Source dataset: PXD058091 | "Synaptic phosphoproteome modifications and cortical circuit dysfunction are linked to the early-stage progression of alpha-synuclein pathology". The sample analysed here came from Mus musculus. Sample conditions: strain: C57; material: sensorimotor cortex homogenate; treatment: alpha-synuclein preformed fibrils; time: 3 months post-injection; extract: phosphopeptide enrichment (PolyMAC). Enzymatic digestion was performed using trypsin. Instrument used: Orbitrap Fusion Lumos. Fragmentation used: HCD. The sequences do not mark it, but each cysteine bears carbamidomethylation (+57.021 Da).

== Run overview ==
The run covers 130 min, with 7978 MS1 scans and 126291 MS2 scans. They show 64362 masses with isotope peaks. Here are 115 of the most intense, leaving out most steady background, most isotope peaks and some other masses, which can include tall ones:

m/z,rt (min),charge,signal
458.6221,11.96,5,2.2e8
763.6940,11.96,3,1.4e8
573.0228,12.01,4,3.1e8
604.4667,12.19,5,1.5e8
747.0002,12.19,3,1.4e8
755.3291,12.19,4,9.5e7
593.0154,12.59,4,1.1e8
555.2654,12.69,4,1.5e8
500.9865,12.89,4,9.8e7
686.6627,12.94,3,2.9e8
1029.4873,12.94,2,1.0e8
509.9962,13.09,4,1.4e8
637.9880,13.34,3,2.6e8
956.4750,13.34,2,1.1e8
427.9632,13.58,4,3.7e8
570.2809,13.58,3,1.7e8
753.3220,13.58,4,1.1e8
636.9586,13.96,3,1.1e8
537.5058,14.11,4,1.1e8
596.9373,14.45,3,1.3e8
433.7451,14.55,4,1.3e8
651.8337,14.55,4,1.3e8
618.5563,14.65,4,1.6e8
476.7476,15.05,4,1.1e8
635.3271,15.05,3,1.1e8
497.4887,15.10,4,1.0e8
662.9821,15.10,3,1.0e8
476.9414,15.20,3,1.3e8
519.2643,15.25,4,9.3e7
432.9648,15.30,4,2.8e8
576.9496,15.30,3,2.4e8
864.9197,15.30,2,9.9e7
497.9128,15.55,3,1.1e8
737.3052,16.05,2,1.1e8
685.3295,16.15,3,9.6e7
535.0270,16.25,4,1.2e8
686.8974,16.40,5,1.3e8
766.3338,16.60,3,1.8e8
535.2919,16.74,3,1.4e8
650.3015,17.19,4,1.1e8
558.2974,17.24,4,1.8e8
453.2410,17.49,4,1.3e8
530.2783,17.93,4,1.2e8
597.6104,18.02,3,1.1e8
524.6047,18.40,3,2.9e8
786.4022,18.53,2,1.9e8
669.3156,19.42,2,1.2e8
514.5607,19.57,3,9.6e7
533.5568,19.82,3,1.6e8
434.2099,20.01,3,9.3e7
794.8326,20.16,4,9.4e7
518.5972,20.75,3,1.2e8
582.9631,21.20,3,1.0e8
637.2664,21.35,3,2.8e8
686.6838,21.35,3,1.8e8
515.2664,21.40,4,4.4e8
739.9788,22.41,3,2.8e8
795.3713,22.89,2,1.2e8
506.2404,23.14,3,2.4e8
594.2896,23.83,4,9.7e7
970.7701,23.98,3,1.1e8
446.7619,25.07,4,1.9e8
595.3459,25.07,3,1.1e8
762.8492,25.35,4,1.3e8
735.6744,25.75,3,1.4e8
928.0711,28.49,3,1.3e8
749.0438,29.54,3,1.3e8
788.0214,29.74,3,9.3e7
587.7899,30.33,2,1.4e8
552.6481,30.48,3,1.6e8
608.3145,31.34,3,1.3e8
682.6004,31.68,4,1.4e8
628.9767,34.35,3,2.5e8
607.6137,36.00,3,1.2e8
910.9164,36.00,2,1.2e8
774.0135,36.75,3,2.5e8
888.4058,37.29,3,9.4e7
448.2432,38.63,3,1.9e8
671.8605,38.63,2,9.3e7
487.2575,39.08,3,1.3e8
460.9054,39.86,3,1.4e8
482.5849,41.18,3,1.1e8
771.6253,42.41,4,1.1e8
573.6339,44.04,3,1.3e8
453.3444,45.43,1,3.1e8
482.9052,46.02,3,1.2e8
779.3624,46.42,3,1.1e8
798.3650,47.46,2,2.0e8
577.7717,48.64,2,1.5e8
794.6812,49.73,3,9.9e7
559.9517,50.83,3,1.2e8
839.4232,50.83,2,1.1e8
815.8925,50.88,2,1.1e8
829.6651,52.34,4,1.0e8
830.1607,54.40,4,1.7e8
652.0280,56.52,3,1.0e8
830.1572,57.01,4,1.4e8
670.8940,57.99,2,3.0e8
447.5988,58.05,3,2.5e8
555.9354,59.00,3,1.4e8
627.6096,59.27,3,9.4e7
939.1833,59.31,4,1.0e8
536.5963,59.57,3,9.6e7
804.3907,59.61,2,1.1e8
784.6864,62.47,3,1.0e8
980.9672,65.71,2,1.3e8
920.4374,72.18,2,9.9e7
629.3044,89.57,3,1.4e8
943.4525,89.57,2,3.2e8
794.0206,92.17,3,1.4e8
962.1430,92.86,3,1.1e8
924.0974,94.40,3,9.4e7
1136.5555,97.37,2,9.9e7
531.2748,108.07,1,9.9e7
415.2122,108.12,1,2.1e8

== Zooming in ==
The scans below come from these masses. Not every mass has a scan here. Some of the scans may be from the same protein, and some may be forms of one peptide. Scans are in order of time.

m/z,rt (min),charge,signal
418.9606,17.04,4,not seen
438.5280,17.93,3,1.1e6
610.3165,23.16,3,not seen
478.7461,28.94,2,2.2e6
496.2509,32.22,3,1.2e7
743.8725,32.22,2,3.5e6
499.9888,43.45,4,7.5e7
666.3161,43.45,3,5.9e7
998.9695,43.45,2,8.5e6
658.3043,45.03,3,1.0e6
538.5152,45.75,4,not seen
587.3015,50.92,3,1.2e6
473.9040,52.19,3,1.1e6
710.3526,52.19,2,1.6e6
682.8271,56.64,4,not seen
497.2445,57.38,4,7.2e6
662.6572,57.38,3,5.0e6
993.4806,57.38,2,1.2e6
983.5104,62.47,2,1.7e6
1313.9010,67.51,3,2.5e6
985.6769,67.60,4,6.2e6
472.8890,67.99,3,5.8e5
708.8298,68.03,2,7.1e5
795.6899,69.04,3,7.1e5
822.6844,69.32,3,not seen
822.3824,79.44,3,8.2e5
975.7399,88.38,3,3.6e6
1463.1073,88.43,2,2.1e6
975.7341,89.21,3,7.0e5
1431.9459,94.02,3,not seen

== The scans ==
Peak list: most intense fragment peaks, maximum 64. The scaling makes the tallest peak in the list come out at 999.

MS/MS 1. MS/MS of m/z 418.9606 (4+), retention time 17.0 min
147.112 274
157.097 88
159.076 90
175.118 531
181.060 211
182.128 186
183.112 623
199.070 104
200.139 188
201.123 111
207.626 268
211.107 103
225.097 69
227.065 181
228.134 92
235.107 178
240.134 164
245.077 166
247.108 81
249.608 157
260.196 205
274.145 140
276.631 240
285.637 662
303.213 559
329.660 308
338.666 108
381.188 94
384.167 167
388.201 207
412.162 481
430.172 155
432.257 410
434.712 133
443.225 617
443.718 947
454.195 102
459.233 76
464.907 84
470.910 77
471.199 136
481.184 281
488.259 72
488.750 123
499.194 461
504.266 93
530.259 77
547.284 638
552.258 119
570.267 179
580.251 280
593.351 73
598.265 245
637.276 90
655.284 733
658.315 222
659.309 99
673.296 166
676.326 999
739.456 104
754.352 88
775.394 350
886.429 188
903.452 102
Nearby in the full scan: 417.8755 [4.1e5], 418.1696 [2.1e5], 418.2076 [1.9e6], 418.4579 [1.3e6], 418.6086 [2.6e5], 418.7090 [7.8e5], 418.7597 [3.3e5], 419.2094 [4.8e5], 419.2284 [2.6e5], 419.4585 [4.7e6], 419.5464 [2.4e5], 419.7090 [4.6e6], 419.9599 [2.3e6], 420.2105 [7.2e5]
Leading candidate: EFHSIGVQVEEDKR (very likely, 90%)
Source protein: Disks large-associated protein 3 (Dlgap3, Q6PFD5)
Ions assigned: y1 at 175.118 | y4++ at 274.145 | y2 at 303.213 | y5-H2O++ at 329.660 | y5++ at 338.666 | y6++ at 388.201 | y7-H2O++ at 443.225 | y7-NH3++ at 443.718 | y4-NH3 at 530.259 | y4 at 547.284 | y5-H2O at 658.315 | y5 at 676.326 | y6 at 775.394 | y7-NH3 at 886.429 | y7 at 903.452

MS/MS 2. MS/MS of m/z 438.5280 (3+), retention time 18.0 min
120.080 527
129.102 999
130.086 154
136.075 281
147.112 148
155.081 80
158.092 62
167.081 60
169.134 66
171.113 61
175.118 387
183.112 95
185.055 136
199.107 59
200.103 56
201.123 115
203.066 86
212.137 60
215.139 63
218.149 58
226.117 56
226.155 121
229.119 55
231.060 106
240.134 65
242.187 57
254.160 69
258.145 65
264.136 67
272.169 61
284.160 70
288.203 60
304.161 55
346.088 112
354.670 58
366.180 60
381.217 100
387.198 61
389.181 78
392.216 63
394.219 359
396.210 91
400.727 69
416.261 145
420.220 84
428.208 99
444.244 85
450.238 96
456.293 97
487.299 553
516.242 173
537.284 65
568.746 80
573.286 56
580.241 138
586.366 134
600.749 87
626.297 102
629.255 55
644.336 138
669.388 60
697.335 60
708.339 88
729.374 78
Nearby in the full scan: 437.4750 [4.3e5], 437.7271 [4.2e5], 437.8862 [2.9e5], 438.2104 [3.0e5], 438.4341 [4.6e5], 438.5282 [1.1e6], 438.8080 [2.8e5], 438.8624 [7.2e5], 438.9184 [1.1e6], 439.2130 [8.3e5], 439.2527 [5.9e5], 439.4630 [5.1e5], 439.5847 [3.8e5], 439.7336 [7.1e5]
Leading candidate: LDDDFKEM(+15.99)ER (near certain, 99%)
Source protein: Endophilin-A1 (Sh3gl2, Q62420)
Ions assigned: imm(F) at 120.080 | y1-NH3 at 158.092 | y1 at 175.118 | a2 at 201.123 | b2 at 229.119 | y2 at 304.161 | int DDD at 346.088 | y5++ at 354.670 | y3-CH4SO at 387.198 | y6-CH4SO++ at 396.210 | y6++ at 428.208 | y4-CH4SO at 516.242 | y9-CH4SO++ at 568.746 | y4 at 580.241 | y9++ at 600.749 | y5-CH4SO at 644.336 | y5 at 708.339

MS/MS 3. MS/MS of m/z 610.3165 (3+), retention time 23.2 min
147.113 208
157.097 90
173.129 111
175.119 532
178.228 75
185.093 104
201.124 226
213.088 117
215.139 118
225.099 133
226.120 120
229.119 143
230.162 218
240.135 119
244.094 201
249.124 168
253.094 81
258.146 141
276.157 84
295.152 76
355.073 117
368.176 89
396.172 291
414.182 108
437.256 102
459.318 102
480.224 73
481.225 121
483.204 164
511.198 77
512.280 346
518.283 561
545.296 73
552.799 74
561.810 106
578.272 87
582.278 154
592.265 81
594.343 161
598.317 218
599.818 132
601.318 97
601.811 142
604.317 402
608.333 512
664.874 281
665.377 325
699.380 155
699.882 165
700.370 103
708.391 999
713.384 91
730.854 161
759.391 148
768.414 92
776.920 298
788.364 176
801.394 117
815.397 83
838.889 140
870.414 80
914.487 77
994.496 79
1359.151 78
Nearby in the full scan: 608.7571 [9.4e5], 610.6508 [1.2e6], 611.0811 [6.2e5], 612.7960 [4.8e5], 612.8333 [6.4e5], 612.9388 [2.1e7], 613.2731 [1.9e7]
Leading candidate: EFHSIGVQVEEDKRR (very likely, 90%)
Source protein: Disks large-associated protein 3 (Dlgap3, Q6PFD5)
Ions assigned: int SI-CO at 173.129 | y1 at 175.119 | int SI at 201.124 | int HS at 225.099 | int VE at 229.119 | y3++ at 230.162 | int SIG-H2O at 240.135 | a2 at 249.124 | int SIG at 258.146 | b3-H2O at 396.172 | b3 at 414.182 | y3 at 459.318 | b4-H2O at 483.204 | y13+++ at 518.283 | y10-NH3++ at 599.818 | precursor-H2O+++ at 604.317 | y10++ at 608.333 | y11++ at 664.874 | y11++ M+1 at 665.377 | y12-H2O++ at 699.380 | y12-NH3++ at 699.882 | y12++ at 708.391 | y13-NH3++ at 768.414 | y13++ at 776.920 | y6-NH3 at 815.397 | y7-NH3 at 914.487

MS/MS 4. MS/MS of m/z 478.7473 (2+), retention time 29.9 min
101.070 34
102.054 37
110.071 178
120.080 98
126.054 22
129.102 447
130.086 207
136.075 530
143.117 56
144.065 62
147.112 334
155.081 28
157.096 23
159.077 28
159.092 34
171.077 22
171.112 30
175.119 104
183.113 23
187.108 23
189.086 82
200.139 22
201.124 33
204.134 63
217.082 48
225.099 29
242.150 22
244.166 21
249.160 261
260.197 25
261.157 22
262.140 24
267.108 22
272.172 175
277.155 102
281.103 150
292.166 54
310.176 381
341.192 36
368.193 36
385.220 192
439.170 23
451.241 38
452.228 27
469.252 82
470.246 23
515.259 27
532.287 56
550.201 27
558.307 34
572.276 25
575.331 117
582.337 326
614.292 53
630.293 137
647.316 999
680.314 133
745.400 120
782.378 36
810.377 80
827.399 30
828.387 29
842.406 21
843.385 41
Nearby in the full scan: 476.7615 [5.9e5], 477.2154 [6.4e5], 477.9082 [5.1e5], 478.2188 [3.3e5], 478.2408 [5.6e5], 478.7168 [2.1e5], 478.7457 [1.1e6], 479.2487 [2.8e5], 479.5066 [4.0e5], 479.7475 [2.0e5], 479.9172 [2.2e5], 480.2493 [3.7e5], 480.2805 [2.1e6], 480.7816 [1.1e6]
Leading candidate: RLDFDYK (toss-up, 60%) / another sequence or form (toss-up, 40%)
Source protein: Endophilin-A1 (Sh3gl2, Q62420) (or a close relative), if the peptide is right
Ions assigned: imm(F) at 120.080 | y1-H2O at 129.102 | y1-NH3 at 130.086 | imm(Y) at 136.075 | y1 at 147.112 | y2-H2O at 292.166 | y2 at 310.176 | b3-NH3 at 368.193 | b3 at 385.220 | b4-NH3 at 515.259 | b4 at 532.287 | y4 at 572.276 | b5-NH3 at 630.293 | b5 at 647.316 | y6-H2O at 782.378 | b6 at 810.377

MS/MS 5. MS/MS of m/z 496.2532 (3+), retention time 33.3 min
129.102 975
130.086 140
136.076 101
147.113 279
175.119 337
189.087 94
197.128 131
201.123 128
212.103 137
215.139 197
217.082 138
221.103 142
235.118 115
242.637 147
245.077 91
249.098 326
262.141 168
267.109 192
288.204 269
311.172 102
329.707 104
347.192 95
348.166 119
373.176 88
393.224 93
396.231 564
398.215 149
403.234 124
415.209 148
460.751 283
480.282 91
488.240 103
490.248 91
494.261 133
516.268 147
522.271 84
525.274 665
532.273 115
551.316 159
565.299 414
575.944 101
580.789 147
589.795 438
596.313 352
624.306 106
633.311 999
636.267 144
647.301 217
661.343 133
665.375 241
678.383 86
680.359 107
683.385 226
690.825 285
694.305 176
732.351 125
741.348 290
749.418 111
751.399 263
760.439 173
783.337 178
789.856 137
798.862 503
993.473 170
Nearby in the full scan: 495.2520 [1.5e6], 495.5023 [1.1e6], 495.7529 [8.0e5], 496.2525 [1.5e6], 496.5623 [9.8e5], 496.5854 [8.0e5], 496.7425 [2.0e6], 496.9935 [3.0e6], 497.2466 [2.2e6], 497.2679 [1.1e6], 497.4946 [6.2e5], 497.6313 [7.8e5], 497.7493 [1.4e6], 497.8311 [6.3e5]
Leading candidate: EHVKPLFNMEDK (very likely, 90%)
Source protein: Bleomycin hydrolase (Blmh, Q8R016)
Ions assigned: y1-H2O at 129.102 | y1-NH3 at 130.086 | y1 at 147.113 | b2-H2O at 249.098 | y2 at 262.141 | b2 at 267.109 | b3-H2O at 348.166 | y3-H2O at 373.176 | y8-H2O++ at 488.240 | precursor-H2O+++ at 490.248 | y5 at 636.267 | y6 at 783.337 | y8 at 993.473

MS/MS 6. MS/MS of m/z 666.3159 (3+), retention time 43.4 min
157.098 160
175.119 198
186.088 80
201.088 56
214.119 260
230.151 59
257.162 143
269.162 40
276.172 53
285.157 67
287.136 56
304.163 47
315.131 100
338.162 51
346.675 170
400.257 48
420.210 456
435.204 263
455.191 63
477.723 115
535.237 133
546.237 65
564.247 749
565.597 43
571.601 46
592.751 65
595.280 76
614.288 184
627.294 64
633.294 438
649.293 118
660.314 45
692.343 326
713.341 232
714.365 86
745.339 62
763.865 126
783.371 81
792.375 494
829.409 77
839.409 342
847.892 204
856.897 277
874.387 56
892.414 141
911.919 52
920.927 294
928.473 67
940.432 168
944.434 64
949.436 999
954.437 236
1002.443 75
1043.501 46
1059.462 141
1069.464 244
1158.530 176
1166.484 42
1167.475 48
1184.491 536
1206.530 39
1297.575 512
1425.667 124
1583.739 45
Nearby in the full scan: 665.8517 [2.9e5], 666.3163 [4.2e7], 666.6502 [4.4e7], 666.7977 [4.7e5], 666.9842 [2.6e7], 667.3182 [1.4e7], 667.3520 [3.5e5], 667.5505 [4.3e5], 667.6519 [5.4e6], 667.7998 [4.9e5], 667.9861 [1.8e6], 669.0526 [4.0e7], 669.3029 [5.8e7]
Leading candidate: VGGAEGTKLDDDFKEMER (near certain, 99%)
Source protein: Endophilin-A1 (Sh3gl2, Q62420)
Ions assigned: b2 at 157.098 | y1 at 175.119 | int GGA at 186.088 | int AE at 201.088 | b3 at 214.119 | int TK at 230.151 | a4 at 257.162 | int FK at 276.172 | b4 at 285.157 | y2-NH3 at 287.136 | y2 at 304.163 | int GGAE at 315.131 | y5-NH3++ at 338.162 | y5++ at 346.675 | int GTKL at 400.257 | y6++ at 420.210 | y3 at 435.204 | y7++ at 477.723 | y8++ at 535.237 | y4-H2O at 546.237 | y4 at 564.247 | y9++ at 592.751 | y15+++ at 595.280 | y16+++ at 614.288 | y17+++ at 633.294 | y10++ at 649.293 | precursor-H2O+++ at 660.314 | y5 at 692.343 | y11++ at 713.341 | y12++ at 763.865 | y13-H2O++ at 783.371 | y13++ at 792.375 | y6 at 839.409 | y14-H2O++ at 847.892 | y14++ at 856.897 | y15++ at 892.414 | b17++ at 911.919 | y16++ at 920.927 | b10 at 928.473 | y17-H2O++ at 940.432 | y17++ at 949.436 | y7 at 954.437 | b11 at 1043.501 | y8 at 1069.464 | b12 at 1158.530 | y9-H2O at 1166.484 | y9-NH3 at 1167.475 | y9 at 1184.491 | y10 at 1297.575 | y11 at 1425.667 | y13 at 1583.739

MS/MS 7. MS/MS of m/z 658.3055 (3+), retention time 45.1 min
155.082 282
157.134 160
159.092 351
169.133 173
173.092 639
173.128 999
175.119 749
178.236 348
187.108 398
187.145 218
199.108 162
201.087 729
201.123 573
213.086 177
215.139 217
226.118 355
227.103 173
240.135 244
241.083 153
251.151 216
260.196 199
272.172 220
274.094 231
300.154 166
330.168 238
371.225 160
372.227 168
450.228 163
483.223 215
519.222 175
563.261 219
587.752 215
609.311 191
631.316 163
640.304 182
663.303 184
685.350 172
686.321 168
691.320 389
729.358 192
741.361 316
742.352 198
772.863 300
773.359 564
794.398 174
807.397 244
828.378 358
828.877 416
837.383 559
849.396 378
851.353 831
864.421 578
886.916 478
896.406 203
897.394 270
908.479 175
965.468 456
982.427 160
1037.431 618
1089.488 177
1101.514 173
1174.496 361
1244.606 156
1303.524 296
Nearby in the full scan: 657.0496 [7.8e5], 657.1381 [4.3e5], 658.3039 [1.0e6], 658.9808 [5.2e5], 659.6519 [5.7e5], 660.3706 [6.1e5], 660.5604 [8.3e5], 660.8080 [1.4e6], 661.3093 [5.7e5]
Leading candidate: AEVEKLEHWCQQMER (near certain, 99%)
Source protein: Disks large-associated protein 3 (Dlgap3, Q6PFD5)
Ions assigned: imm(W) at 159.092 | a2 at 173.092 | y1 at 175.119 | b2 at 201.087 | b3 at 300.154 | y7++ at 519.222 | y4 at 563.261 | y8++ at 587.752 | y5 at 691.320 | y11++ at 772.863 | y12-H2O++ at 828.378 | y12-NH3++ at 828.877 | y12++ at 837.383 | y6 at 851.353 | y13++ at 886.916 | y7 at 1037.431 | y8 at 1174.496 | y9 at 1303.524

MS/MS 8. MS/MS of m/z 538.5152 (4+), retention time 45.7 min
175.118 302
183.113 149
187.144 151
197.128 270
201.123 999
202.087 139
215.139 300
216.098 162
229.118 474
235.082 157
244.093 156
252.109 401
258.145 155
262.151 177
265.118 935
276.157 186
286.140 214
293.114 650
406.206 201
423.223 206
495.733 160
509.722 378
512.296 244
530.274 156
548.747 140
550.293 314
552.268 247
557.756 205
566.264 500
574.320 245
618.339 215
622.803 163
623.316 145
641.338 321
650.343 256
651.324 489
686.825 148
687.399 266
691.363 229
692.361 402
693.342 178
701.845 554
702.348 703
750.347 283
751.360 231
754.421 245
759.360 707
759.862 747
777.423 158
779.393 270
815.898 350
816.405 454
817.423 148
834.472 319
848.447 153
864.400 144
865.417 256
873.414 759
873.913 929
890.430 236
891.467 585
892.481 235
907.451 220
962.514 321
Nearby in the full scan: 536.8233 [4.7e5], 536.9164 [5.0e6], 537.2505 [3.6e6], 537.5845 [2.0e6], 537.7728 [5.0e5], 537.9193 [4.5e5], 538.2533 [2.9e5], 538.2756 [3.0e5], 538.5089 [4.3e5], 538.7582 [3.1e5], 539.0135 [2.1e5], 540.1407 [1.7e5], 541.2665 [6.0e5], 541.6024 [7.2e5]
Leading candidate: NHEQDKEHLIQELNFEK (very likely, 90%)
Source protein: RB1-inducible coiled-coil protein 1 (Rb1cc1, Q9ESK9)
Ions assigned: b2-NH3 at 235.082 | b2 at 252.109 | y2-H2O at 258.145 | y2 at 276.157 | y3 at 423.223 | b8++ at 509.722 | b9-NH3++ at 557.756 | b9++ at 566.264 | b10++ at 622.803 | y5 at 650.343 | b11++ at 686.825 | y11-H2O++ at 691.363 | b12++ at 751.360 | y6 at 779.393 | y7-NH3 at 890.430 | y7 at 907.451

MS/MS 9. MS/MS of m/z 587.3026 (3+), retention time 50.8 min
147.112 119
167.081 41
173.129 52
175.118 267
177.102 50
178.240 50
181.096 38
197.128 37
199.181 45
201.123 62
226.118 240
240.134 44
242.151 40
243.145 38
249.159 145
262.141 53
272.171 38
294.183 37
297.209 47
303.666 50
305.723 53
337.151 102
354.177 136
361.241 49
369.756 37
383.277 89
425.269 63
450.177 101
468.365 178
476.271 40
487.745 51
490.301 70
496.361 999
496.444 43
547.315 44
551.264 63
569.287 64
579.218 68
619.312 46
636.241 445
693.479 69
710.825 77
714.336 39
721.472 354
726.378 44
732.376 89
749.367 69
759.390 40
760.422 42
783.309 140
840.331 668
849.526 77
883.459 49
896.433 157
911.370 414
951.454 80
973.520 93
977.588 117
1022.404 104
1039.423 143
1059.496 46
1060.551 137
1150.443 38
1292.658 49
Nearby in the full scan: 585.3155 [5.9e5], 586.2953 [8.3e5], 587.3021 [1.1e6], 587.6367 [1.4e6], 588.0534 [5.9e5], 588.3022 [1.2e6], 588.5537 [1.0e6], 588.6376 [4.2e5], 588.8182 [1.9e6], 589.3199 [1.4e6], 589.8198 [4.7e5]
Leading candidate: RLLLPQQAGFGECDR (near certain, 99%)
Source protein: Endonuclease domain-containing 1 protein (Endod1, Q8C522)
Ions assigned: y1 at 175.118 | int PQ at 226.118 | b5++ at 297.209 | int PQQ at 354.177 | b6++ at 361.241 | b3 at 383.277 | b7++ at 425.269 | y3 at 450.177 | a4 at 468.365 | b4 at 496.361 | y4 at 579.218 | y5 at 636.241 | a6 at 693.479 | b6 at 721.472 | y6 at 783.309 | y7 at 840.331 | b7 at 849.526 | y8 at 911.370 | b9 at 977.588 | y9-NH3 at 1022.404 | y9 at 1039.423

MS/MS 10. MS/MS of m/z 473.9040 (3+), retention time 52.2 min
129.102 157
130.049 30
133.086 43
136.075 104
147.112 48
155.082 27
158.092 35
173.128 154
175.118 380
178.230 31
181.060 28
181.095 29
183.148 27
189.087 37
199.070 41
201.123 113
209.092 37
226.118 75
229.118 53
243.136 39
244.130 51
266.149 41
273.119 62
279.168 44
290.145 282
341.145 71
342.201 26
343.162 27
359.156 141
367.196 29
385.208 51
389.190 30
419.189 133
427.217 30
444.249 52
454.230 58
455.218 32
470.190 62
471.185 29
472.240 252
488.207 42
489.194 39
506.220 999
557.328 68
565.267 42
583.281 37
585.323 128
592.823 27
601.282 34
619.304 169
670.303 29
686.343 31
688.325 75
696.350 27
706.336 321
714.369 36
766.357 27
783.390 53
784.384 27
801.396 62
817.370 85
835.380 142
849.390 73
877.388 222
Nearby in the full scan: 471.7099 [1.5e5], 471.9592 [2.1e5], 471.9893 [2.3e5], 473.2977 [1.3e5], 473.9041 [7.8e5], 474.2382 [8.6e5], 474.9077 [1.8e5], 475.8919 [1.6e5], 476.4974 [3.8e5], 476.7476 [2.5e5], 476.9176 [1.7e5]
Leading candidate: DKDLIESLSEDR (near certain, 99%)
Source protein: RB1-inducible coiled-coil protein 1 (Rb1cc1, Q9ESK9)
Ions assigned: y1-NH3 at 158.092 | int SL-CO at 173.128 | y1 at 175.118 | int SL at 201.123 | b2-H2O at 226.118 | int DL at 229.118 | int IE at 243.136 | b2 at 244.130 | y2-NH3 at 273.119 | y2 at 290.145 | b3-H2O at 341.145 | int DLI at 342.201 | b3 at 359.156 | y3 at 419.189 | b4-H2O at 454.230 | b4-NH3 at 455.218 | b4 at 472.240 | y4-H2O at 488.207 | y4-NH3 at 489.194 | y4 at 506.220 | a5 at 557.328 | b5 at 585.323 | y5 at 619.304 | y6-H2O at 688.325 | b6-H2O at 696.350 | y6 at 706.336 | b6 at 714.369 | b7-H2O at 783.390 | b7 at 801.396 | y7-H2O at 817.370 | y7 at 835.380

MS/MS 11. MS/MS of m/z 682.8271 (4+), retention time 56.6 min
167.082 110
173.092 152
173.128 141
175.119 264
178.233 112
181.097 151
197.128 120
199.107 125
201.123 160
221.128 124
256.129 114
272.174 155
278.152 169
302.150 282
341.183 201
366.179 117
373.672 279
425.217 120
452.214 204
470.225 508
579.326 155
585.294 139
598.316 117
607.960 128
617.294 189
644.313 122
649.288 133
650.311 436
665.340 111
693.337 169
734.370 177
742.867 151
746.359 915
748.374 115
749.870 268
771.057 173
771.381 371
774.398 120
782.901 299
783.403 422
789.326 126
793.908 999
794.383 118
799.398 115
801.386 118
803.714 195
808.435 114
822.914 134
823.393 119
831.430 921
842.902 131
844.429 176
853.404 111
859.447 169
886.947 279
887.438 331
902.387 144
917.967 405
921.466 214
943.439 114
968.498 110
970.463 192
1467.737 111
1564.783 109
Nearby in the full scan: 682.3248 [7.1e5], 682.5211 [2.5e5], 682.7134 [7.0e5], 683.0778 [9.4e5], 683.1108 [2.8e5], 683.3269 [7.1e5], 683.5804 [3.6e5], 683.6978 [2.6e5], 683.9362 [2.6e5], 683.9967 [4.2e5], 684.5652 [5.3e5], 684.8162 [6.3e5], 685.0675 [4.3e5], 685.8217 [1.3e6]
Leading candidate: ATFPDKEPT(+79.97)PPPVTSSHLPSHFMK (very likely, 90%)
Source protein: Ataxin-1-like (Atxn1l, P0C7T6)
Ions assigned: b2 at 173.092 | y2 at 278.152 | b3-H2O at 302.150 | int PDK at 341.183 | y3 at 425.217 | int PDKE at 470.225 | y13++ at 734.370 | y6 at 746.359 | b7-H2O at 771.381 | b15-H3PO4++ at 774.398 | y14++ at 782.901 | y14++ M+1 at 783.403 | y21+++ at 803.714 | y15-NH3++ at 822.914 | b15++ at 823.393 | y15++ at 831.430 | y7 at 859.447 | y17-H3PO4++ at 921.466 | y17++ at 970.463 | y13 at 1467.737 | y14 at 1564.783

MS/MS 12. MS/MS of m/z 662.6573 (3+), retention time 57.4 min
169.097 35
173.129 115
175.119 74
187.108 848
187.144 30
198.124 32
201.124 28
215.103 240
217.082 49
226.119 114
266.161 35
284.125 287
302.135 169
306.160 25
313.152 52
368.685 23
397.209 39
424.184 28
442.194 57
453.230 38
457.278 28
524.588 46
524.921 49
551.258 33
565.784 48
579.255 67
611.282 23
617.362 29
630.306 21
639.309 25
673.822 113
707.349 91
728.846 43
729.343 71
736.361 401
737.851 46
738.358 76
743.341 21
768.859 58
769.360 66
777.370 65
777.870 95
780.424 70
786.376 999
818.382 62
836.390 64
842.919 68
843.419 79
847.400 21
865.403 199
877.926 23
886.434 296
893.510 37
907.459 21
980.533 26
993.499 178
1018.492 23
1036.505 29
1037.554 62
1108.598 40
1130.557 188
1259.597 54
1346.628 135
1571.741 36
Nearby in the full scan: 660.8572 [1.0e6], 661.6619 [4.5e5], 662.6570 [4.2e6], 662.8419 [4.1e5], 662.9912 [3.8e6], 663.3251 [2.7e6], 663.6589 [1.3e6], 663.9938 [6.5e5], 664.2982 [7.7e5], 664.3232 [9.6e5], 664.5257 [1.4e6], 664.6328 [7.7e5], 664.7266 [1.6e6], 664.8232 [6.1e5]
Leading candidate: DVSLPQSEHKEPWFMR (near certain, 99%)
Source protein: Ganglioside-induced differentiation-associated protein 1-like 1 (Gdap1l1, Q8VE33)
Ions assigned: int SL-CO at 173.129 | y1 at 175.119 | a2 at 187.108 | int PQ-CO at 198.124 | int SL at 201.124 | b2 at 215.103 | int PQ at 226.119 | int HK at 266.161 | b3-H2O at 284.125 | b3 at 302.135 | y2 at 306.160 | int PQS at 313.152 | y5++ at 368.685 | b4-H2O at 397.209 | int PQSE at 442.194 | y3 at 453.230 | y8++ at 565.784 | int PQSEH at 579.255 | y9++ at 630.306 | y4 at 639.309 | y10++ at 673.822 | int PQSEHK at 707.349 | y11-H2O++ at 728.846 | y11-NH3++ at 729.343 | y5 at 736.361 | y11++ at 737.851 | y11++ M+1 at 738.358 | y12-H2O++ at 777.370 | y12-NH3++ at 777.870 | y12++ at 786.376 | y13++ at 842.919 | y13++ M+1 at 843.419 | y6-H2O at 847.400 | y6 at 865.403 | y14-NH3++ at 877.926 | y14++ at 886.434 | y7 at 993.499 | y8 at 1130.557 | y9 at 1259.597 | y10 at 1346.628 | y12 at 1571.741
Likely interfering peptide: TDAGSLYELTVR/2 at m/z 662.84, with b2 at 217.082 | y5 at 617.362 | y6 at 780.424 | y7 at 893.510 | y10 at 1108.598

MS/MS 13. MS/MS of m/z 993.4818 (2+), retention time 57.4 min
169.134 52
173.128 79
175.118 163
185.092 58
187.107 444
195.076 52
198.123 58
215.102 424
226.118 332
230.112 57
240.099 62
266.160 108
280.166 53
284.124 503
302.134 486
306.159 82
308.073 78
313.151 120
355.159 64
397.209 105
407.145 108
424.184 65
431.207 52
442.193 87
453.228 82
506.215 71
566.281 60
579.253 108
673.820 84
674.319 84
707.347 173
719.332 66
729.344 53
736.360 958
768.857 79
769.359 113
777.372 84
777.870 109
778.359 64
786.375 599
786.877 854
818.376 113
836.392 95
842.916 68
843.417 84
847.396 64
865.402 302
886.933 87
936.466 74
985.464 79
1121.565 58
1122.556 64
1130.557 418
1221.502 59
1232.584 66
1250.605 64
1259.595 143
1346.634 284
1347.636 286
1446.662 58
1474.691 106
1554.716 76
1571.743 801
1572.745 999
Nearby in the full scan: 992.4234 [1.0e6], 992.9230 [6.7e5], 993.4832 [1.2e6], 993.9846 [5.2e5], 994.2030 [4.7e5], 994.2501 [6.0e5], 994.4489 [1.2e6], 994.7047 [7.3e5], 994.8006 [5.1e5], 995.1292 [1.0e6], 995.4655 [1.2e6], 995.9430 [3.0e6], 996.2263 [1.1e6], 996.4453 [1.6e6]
The same neutral mass as scan 12, in a different charge state and at about the same time. Shared peaks include scan 12's y6, y8, y9, y10, y10++, y12, y12++ and y13++.
Leading candidate: DVSLPQSEHKEPWFMR (near certain, 99%)
Source protein: Ganglioside-induced differentiation-associated protein 1-like 1 (Gdap1l1, Q8VE33)
Ions assigned: y1 at 175.118 | a2 at 187.107 | int PQ-CO at 198.123 | b2 at 215.102 | int PQ at 226.118 | int HK at 266.160 | b3-H2O at 284.124 | b3 at 302.134 | y2 at 306.159 | int PQS at 313.151 | b4-H2O at 397.209 | int PWF at 431.207 | int PQSE at 442.193 | y3 at 453.228 | int PQSEH at 579.253 | y10++ at 673.820 | y10++ M+1 at 674.319 | int PQSEHK at 707.347 | y5-NH3 at 719.332 | y5 at 736.360 | y12-H2O++ at 777.372 | y12-H2O++ M+1 at 777.870 | y12++ at 786.375 | y12++ M+1 at 786.877 | y13++ at 842.916 | y13++ M+1 at 843.417 | y6-H2O at 847.396 | y6 at 865.402 | b10 at 1121.565 | y8 at 1130.557 | b11-H2O at 1232.584 | b11 at 1250.605 | y9 at 1259.595 | y10 at 1346.634 | y10 M+1 at 1347.636 | y11 at 1474.691 | y12-NH3 at 1554.716 | y12 at 1571.743 | y12 M+1 at 1572.745

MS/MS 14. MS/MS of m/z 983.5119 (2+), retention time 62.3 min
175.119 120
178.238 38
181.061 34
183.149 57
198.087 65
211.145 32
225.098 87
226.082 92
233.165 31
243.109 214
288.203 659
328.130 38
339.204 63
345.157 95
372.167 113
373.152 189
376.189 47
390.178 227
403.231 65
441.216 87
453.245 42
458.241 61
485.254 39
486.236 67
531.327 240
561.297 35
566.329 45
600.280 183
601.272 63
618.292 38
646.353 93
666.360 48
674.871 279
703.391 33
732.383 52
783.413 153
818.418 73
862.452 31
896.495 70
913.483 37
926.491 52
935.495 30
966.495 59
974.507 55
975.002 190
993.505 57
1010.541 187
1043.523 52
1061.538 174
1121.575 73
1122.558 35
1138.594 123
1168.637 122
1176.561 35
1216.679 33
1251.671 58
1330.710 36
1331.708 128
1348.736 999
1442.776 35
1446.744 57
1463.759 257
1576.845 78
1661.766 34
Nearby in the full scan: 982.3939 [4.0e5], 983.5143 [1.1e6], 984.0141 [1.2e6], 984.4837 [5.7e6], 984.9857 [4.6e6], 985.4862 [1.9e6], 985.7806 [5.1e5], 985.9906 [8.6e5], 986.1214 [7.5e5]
Leading candidate: QNFIDPLQNLHDKDLR (near certain, 99%)
Source protein: Endophilin-A1 (Sh3gl2, Q62420)
Ions assigned: y1 at 175.119 | int PL-CO at 183.149 | int PL at 211.145 | b2-H2O at 225.098 | b2-NH3 at 226.082 | b2 at 243.109 | y2 at 288.203 | int PLQ at 339.204 | b3-H2O at 372.167 | b3-NH3 at 373.152 | int FID at 376.189 | b3 at 390.178 | y3 at 403.231 | int PLQN at 453.245 | b4-H2O at 485.254 | b4-NH3 at 486.236 | y4 at 531.327 | int PLQNL at 566.329 | b5-H2O at 600.280 | b5 at 618.292 | y5 at 646.353 | y11-NH3++ at 666.360 | y11++ at 674.871 | int PLQNLH at 703.391 | y12++ at 732.383 | y6 at 783.413 | y14++ at 862.452 | y7 at 896.495 | precursor-H2O++ at 974.507 | precursor-NH3++ at 975.002 | y8-NH3 at 993.505 | y8 at 1010.541 | y9-NH3 at 1121.575 | y9 at 1138.594 | y10 at 1251.671 | y11-NH3 at 1331.708 | y11 at 1348.736 | y12-NH3 at 1446.744 | y12 at 1463.759 | y13 at 1576.845

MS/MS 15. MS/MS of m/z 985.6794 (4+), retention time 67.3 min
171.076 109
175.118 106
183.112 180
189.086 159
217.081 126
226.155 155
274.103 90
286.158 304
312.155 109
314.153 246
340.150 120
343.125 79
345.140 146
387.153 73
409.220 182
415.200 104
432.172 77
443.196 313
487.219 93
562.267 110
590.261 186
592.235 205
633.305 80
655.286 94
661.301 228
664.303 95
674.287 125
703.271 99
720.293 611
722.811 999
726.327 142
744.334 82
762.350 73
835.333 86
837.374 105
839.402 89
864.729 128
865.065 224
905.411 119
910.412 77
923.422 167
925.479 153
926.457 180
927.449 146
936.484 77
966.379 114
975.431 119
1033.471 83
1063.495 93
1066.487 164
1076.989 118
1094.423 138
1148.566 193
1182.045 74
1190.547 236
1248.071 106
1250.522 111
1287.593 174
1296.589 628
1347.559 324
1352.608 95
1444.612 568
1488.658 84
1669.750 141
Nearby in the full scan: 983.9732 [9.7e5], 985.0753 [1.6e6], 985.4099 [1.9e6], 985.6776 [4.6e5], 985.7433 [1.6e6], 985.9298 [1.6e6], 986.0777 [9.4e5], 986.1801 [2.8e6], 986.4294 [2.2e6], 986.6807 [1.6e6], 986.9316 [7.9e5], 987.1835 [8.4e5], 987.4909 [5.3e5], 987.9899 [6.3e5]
Leading candidate: MSLEFATGDS(+79.97)TQPN(+0.98)GGLSHTGTPKPPGVQMDQPCCR (very likely, 85%) / MS(+79.97)LEFATGDSTQPNGGLSHTGTPKPPGVQMDQPCCR isolated at M+1 (long shot, 5%)
Source protein: Endophilin-A1 (Sh3gl2, Q62420)
Ions assigned (first sequence): y1 at 175.118 | int PK at 226.155 | int TGD at 274.103 | b3-H2O at 314.153 | int ATGD at 345.140 | b4-H2O at 443.196 | b5-H2O at 590.261 | y4 at 592.235 | b6-H2O at 661.301 | y11++ at 674.287 | y5-NH3 at 703.271 | y5 at 720.293 | y12++ at 722.811 | b7-H2O at 762.350 | y6 at 835.333 | b8 at 837.374 | y24+++ at 864.729 | y24+++ M+1 at 865.065 | y16-H2O++ at 905.411 | y18++ at 1033.471 | y19++ at 1076.989 | y8 at 1094.423 | y22-NH3++ at 1182.045 | y22++ at 1190.547 | y23++ at 1248.071 | y10 at 1250.522 | y24-H2O++ at 1287.593 | y24++ at 1296.589 | y11 at 1347.559 | y12 at 1444.612 | y14 at 1669.750

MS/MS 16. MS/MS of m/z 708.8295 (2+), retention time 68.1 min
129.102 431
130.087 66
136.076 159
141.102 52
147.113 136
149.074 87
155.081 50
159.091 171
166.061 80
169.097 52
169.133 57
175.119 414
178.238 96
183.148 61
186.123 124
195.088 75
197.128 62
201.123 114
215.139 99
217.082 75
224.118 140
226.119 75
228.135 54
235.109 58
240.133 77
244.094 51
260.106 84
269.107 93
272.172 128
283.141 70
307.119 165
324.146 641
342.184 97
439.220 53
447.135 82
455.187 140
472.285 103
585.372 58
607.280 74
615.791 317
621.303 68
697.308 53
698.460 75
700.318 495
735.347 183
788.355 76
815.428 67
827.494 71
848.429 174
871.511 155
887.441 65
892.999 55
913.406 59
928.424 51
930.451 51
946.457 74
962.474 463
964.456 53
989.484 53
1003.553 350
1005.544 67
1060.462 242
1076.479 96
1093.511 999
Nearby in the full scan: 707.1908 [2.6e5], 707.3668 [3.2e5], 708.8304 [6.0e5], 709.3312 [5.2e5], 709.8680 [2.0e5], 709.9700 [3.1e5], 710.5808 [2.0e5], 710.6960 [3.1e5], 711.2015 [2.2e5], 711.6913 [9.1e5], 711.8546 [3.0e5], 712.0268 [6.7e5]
Leading candidate: WHMNLNSLMDR (near certain, 99%)
Source protein: Endonuclease domain-containing 1 protein (Endod1, Q8C522)
Ions assigned: imm(W) at 159.091 | y1 at 175.119 | int SL at 201.123 | int NL at 228.135 | int HM at 269.107 | b2 at 324.146 | b3 at 455.187 | y10-NH3++ at 607.280 | y10++ at 615.791 | y5 at 621.303 | precursor-NH3++ at 700.318 | y6 at 735.347 | y7 at 848.429 | y8 at 962.474 | y9-NH3 at 1076.479 | y9 at 1093.511

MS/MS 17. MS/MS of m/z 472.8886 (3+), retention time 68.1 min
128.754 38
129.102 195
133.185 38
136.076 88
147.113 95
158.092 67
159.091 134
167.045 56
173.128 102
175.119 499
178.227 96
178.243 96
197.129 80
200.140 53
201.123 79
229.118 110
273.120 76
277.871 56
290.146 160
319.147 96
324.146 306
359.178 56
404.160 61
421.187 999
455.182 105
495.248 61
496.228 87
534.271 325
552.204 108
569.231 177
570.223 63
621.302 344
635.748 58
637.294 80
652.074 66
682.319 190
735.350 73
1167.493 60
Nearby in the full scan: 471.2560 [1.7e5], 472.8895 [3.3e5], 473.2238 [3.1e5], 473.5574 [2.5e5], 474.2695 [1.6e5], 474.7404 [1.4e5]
Same neutral mass as scan 16, in a different charge state and at about the same time. Recurring here: that scan's b2, b3, y1, y5 and y6.
Leading candidate: WHMNLNSLMDR (near certain, 99%)
Source protein: Endonuclease domain-containing 1 protein (Endod1, Q8C522)
Ions assigned: y1-NH3 at 158.092 | imm(W) at 159.091 | int SL-CO at 173.128 | y1 at 175.119 | int SL at 201.123 | y2-NH3 at 273.120 | y2 at 290.146 | b2 at 324.146 | int MNL at 359.178 | y3-NH3 at 404.160 | y3 at 421.187 | b3 at 455.182 | y4 at 534.271 | b4-NH3 at 552.204 | b4 at 569.231 | y5 at 621.302 | b5 at 682.319 | y6 at 735.350

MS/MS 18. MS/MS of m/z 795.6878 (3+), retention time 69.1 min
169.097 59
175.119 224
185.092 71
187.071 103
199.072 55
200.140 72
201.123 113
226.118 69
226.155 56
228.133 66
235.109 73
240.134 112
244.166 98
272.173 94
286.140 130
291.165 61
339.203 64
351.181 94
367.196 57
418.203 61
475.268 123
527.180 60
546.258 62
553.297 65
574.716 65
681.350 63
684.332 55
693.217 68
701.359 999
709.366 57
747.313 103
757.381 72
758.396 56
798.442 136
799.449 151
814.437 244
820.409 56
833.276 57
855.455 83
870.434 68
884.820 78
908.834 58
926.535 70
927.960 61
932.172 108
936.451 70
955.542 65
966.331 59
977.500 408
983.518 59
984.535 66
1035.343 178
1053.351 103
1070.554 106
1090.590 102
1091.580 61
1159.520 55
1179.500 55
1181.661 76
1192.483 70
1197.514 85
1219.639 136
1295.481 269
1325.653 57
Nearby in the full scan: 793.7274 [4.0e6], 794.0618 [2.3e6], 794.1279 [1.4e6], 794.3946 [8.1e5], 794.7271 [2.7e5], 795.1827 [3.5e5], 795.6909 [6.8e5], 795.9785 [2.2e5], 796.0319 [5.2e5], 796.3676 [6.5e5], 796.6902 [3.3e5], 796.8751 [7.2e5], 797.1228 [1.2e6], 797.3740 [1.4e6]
Leading candidate: HS(+79.97)SATESADSIEIYIPEAQTR (toss-up, 40%) / HSS(+79.97)ATESADSIEIYIPEAQTR (long shot, 25%) / HSSAT(+79.97)ESADSIEIYIPEAQTR (long shot, 15%) / HSSATES(+79.97)ADSIEIYIPEAQTR (long shot, 5%)
Source protein: Disks large-associated protein 3 (Dlgap3, Q6PFD5)
Ions assigned (first sequence): y1 at 175.119 | int AD at 187.071 | int SI at 201.123 | y6++ at 351.181 | y4 at 475.268 | b10++ at 527.180 | b11-H2O++ at 574.716 | y6-NH3 at 684.332 | b6 at 693.217 | y6 at 701.359 | y7 at 814.437 | b8-H2O at 833.276 | b9 at 966.331 | y8 at 977.500 | b10-H2O at 1035.343 | b10 at 1053.351 | y9 at 1090.590 | b12-H3PO4 at 1197.514 | y10 at 1219.639 | b12 at 1295.481

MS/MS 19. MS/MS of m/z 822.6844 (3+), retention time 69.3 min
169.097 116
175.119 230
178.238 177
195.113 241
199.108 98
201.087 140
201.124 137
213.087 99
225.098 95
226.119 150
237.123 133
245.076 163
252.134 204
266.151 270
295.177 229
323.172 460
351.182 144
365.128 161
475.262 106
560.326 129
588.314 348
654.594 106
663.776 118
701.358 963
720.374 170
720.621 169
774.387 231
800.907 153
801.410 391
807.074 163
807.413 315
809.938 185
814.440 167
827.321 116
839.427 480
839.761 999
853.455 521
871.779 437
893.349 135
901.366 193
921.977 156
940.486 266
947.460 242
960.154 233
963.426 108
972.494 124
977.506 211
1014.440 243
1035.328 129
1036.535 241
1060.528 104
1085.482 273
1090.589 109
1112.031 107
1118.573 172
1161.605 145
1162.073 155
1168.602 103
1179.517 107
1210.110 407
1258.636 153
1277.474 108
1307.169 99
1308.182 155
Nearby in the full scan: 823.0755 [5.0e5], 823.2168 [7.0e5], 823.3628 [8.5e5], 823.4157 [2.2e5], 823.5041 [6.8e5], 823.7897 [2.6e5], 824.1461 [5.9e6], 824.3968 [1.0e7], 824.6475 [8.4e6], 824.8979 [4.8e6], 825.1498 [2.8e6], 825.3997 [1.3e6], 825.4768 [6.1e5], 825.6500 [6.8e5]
Leading candidate: HSS(+79.97)ATESADS(+79.97)IEIYIPEAQTR isolated at M+1 (long shot, 20%) / HSSAT(+79.97)ESADS(+79.97)IEIYIPEAQTR isolated at M+1 (long shot, 15%) / HSSATES(+79.97)ADS(+79.97)IEIYIPEAQTR isolated at M+1 (long shot, 15%) / HSS(+79.97)ATES(+79.97)ADSIEIYIPEAQTR isolated at M+1 (long shot, 15%) / another sequence or form (long shot, 35%)
Source protein: Disks large-associated protein 3 (Dlgap3, Q6PFD5), if the peptide is right
Ions assigned (first sequence): y1 at 175.119 | b2 at 225.098 | y6++ at 351.182 | y4 at 475.262 | y6 at 701.358 | y7 at 814.440 | y8 at 977.506 | y9 at 1090.589 | b12-H3PO4 at 1277.474

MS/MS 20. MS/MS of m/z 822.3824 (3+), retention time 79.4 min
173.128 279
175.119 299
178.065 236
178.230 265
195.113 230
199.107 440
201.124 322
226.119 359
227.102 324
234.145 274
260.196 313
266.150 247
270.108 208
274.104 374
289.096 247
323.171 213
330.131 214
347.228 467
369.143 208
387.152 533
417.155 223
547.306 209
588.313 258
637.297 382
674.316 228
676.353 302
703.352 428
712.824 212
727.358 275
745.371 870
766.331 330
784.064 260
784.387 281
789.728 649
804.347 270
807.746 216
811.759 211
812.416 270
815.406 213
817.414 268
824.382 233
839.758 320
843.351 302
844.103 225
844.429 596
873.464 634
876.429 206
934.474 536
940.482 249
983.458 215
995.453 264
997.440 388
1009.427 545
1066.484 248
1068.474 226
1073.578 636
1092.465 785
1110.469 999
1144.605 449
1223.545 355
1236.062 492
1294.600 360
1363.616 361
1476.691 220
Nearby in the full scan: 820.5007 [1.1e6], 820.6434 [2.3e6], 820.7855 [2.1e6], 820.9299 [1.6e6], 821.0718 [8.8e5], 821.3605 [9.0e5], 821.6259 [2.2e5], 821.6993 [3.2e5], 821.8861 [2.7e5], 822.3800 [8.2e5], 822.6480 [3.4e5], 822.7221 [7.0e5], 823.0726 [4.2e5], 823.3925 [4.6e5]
Leading candidate: (+42.01)-ATDGLHENETLASLKS(+79.97)EAESLK (very likely, 90%)
Source protein: Guanine nucleotide-binding protein subunit beta-5 (Gnb5, P62881)
Ions assigned: int SL-CO at 173.128 | int SL at 201.124 | y2 at 260.196 | int TDG at 274.104 | b3 at 330.131 | y3 at 347.228 | b4-H2O at 369.143 | b4 at 387.152 | y5 at 547.306 | b6 at 637.297 | y6 at 676.353 | y7-H3PO4 at 745.371 | b7 at 766.331 | y14-H2O++ at 784.387 | precursor-H3PO4+++ at 789.728 | y7 at 843.351 | y8-H3PO4 at 873.464 | y17-H3PO4++ at 934.474 | y17++ at 983.458 | b18++ at 995.453 | b9 at 1009.427 | y10-H3PO4 at 1073.578 | b10-H2O at 1092.465 | b10 at 1110.469 | y11-H3PO4 at 1144.605 | b11 at 1223.545 | b12 at 1294.600 | b13-H2O at 1363.616 | b14-H2O at 1476.691

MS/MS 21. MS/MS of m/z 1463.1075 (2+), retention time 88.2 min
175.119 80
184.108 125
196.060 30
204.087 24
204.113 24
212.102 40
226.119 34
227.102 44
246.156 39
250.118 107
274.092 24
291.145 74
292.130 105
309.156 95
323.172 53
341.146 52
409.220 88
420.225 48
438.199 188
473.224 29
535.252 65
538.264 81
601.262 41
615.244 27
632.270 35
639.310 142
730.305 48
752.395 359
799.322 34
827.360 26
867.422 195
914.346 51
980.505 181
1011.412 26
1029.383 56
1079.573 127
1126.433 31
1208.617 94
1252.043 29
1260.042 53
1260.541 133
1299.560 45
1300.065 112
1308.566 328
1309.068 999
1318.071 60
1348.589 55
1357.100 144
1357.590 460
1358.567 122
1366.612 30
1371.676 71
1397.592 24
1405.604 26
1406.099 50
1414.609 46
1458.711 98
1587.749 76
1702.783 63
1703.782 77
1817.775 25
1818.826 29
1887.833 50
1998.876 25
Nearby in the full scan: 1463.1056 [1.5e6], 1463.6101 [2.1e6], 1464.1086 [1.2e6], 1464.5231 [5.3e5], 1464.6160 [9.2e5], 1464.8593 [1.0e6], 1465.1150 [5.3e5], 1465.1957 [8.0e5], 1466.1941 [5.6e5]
Leading candidate: NPPPQDYES(+79.97)DDESYEVLDLTEYAR (near certain, 99%)
Source protein: FUN14 domain-containing protein 1 (Fundc1, Q9DB70)
Ions assigned: y1 at 175.119 | a2 at 184.108 | b2 at 212.102 | int PQ at 226.119 | y2 at 246.156 | b3-H2O at 291.145 | b3-NH3 at 292.130 | b3 at 309.156 | int PPQ at 323.172 | int PQD at 341.146 | y3 at 409.220 | int PPPQ at 420.225 | int PPQD at 438.199 | int PPPQD at 535.252 | y4 at 538.264 | int PPQDY at 601.262 | b6-NH3 at 632.270 | y5 at 639.310 | int PPQDYE at 730.305 | y6 at 752.395 | y7 at 867.422 | y8 at 980.505 | y9 at 1079.573 | y10 at 1208.617 | y21-H3PO4++ at 1260.042 | y21-H3PO4++ M+1 at 1260.541 | y22-H3PO4++ at 1308.566 | y22-H3PO4++ M+1 at 1309.068 | y23-H3PO4++ at 1357.100 | y11 at 1371.676 | y12 at 1458.711 | y13 at 1587.749 | y14 at 1702.783 | y14 M+1 at 1703.782

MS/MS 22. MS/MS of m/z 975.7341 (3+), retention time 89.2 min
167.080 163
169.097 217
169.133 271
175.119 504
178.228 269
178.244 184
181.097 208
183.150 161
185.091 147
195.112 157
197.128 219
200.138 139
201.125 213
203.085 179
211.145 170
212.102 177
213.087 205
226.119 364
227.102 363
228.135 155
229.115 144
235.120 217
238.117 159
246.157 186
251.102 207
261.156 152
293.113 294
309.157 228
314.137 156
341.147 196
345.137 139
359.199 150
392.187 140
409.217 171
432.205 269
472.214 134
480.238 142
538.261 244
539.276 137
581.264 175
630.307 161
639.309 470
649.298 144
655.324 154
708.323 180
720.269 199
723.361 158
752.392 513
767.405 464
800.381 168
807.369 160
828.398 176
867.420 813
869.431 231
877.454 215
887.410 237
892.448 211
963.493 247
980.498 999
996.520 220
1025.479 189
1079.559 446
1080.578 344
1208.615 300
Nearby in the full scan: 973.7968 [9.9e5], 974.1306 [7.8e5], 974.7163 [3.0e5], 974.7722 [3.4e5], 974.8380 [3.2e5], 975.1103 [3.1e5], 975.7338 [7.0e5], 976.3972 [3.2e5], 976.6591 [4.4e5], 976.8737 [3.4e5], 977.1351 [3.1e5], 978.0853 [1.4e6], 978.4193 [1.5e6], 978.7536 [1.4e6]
Same neutral mass as scan 21, at another charge. A modification may sit on another residue here, which would move the fragments between the two sites. Shared peaks include scan 21's y2, y3, y4, y5, y6, y7, y8 and y10.
Leading candidate: NPPPQDYESDDES(+79.97)YEVLDLTEYAR (toss-up, 50%) / NPPPQDYES(+79.97)DDESYEVLDLTEYAR (long shot, 30%) / NPPPQDY(+79.97)ESDDESYEVLDLTEYAR (long shot, 5%) / NPPPQDYESDDESY(+79.97)EVLDLTEYAR (long shot, 5%)
Source protein: FUN14 domain-containing protein 1 (Fundc1, Q9DB70)
Ions assigned (first sequence): y1 at 175.119 | b2 at 212.102 | y2 at 246.157 | b3 at 309.157 | int PQD at 341.147 | y3-NH3 at 392.187 | y3 at 409.217 | y4 at 538.261 | y5 at 639.309 | b6 at 649.298 | y6 at 752.392 | y7 at 867.420 | y8 at 980.498 | y10 at 1208.615

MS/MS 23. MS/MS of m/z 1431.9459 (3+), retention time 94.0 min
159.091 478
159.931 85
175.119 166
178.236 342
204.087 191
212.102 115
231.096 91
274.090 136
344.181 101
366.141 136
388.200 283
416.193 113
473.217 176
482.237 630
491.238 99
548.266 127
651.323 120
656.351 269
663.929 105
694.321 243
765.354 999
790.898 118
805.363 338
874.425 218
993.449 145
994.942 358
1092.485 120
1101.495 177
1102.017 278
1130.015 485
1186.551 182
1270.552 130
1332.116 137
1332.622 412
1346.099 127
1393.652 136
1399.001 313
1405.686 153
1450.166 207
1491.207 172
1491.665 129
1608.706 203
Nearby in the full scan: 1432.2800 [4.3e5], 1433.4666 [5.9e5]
Leading candidate: ATGWWS(+79.97)SDDNLDSDSGFLGGRPPGEPGGPFCLDAPDGSYR isolated at M+1 (toss-up, 40%) / ATGWWSS(+79.97)DDNLDSDSGFLGGRPPGEPGGPFCLDAPDGSYR isolated at M+1 (long shot, 30%) / ATGWWSSDDNLDS(+79.97)DSGFLGGRPPGEPGGPFCLDAPDGSYR isolated at M+1 (long shot, 20%) / another sequence or form (long shot, 10%)
Source protein: Disks large-associated protein 3 (Dlgap3, Q6PFD5)
Ions assigned (first sequence): imm(W) at 159.091 | y1 at 175.119 | b3-H2O at 212.102 | a4 at 388.200 | b4 at 416.193 | y4 at 482.237 | y6 at 694.321 | y7 at 765.354 | y9 at 993.449 | y19++ at 994.942 | y21-H2O++ at 1092.485 | y21++ at 1101.495 | y22++ at 1130.015 | y23++ at 1186.551 | y26++ at 1332.116 | y26++ M+1 at 1332.622 | y15 at 1608.706

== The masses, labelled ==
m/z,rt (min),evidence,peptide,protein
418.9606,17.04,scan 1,EFHSIGVQVEEDKR,Dlgap3
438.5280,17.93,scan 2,LDDDFKEM(+15.99)ER,Sh3gl2
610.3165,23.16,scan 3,EFHSIGVQVEEDKRR,Dlgap3
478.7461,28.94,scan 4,RLDFDYK (uncertain),"Sh3gl2 (or a close relative), if the peptide is right"
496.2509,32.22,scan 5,EHVKPLFNMEDK,Blmh
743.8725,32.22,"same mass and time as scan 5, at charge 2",EHVKPLFNMEDK,Blmh
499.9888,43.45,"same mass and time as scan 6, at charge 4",VGGAEGTKLDDDFKEMER,Sh3gl2
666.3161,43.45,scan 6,VGGAEGTKLDDDFKEMER,Sh3gl2
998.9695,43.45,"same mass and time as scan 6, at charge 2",VGGAEGTKLDDDFKEMER,Sh3gl2
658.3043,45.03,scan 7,AEVEKLEHWCQQMER,Dlgap3
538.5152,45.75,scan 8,NHEQDKEHLIQELNFEK,Rb1cc1
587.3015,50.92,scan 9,RLLLPQQAGFGECDR,Endod1
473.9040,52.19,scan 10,DKDLIESLSEDR,Rb1cc1
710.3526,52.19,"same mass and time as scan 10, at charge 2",DKDLIESLSEDR,Rb1cc1
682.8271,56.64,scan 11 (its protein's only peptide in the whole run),ATFPDKEPT(+79.97)PPPVTSSHLPSHFMK,Atxn1l (rests on one peptide)
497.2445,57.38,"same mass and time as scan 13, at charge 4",DVSLPQSEHKEPWFMR,Gdap1l1
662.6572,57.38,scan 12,DVSLPQSEHKEPWFMR,Gdap1l1
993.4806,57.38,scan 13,DVSLPQSEHKEPWFMR,Gdap1l1
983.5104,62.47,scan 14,QNFIDPLQNLHDKDLR,Sh3gl2
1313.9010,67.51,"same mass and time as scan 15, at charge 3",MSLEFATGDS(+79.97)TQPN(+0.98)GGLSHTGTPKPPGVQMDQPCCR (modification uncertain),Sh3gl2
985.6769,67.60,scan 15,MSLEFATGDS(+79.97)TQPN(+0.98)GGLSHTGTPKPPGVQMDQPCCR (modification uncertain),Sh3gl2
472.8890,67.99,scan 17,WHMNLNSLMDR,Endod1
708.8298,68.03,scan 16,WHMNLNSLMDR,Endod1
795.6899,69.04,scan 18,HS(+79.97)SATESADSIEIYIPEAQTR (site uncertain),Dlgap3
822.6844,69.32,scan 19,HSS(+79.97)ATESADS(+79.97)IEIYIPEAQTR isolated at M+1 (only a guess),"Dlgap3, if the peptide is right"
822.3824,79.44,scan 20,(+42.01)-ATDGLHENETLASLKS(+79.97)EAESLK,Gnb5
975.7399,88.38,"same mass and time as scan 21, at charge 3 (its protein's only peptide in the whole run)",NPPPQDYES(+79.97)DDESYEVLDLTEYAR,Fundc1 (rests on one peptide)
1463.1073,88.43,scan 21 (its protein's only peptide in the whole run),NPPPQDYES(+79.97)DDESYEVLDLTEYAR,Fundc1 (rests on one peptide)
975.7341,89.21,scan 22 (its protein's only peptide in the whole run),NPPPQDYESDDES(+79.97)YEVLDLTEYAR (site uncertain),Fundc1 (rests on one peptide)
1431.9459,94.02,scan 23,ATGWWS(+79.97)SDDNLDSDSGFLGGRPPGEPGGPFCLDAPDGSYR isolated at M+1 (site uncertain),Dlgap3

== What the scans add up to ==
- Scans 1, 3, 7, 18 and 23: 5 peptides of Disks large-associated protein 3 (Dlgap3, Q6PFD5). These scans cover residues 256-295, 652-666, 802-816 and 956-976 of its 977 residues. Scan 19 may belong here too.
- Scans 2, 6, 14 and 15: 4 peptides of Endophilin-A1 (Sh3gl2, Q62420). These scans cover residues 21-38, 137-152 and 261-296 of its 352 residues. Scan 4 may belong here too.
- Scans 8 and 10: 2 peptides of RB1-inducible coiled-coil protein 1 (Rb1cc1, Q9ESK9). These scans cover residues 1218-1234 and 1360-1371 of its 1588 residues.
- Scans 9, 16 and 17: 2 peptides of Endonuclease domain-containing 1 protein (Endod1, Q8C522). These scans cover residues 22-36 and 174-184 of its 501 residues.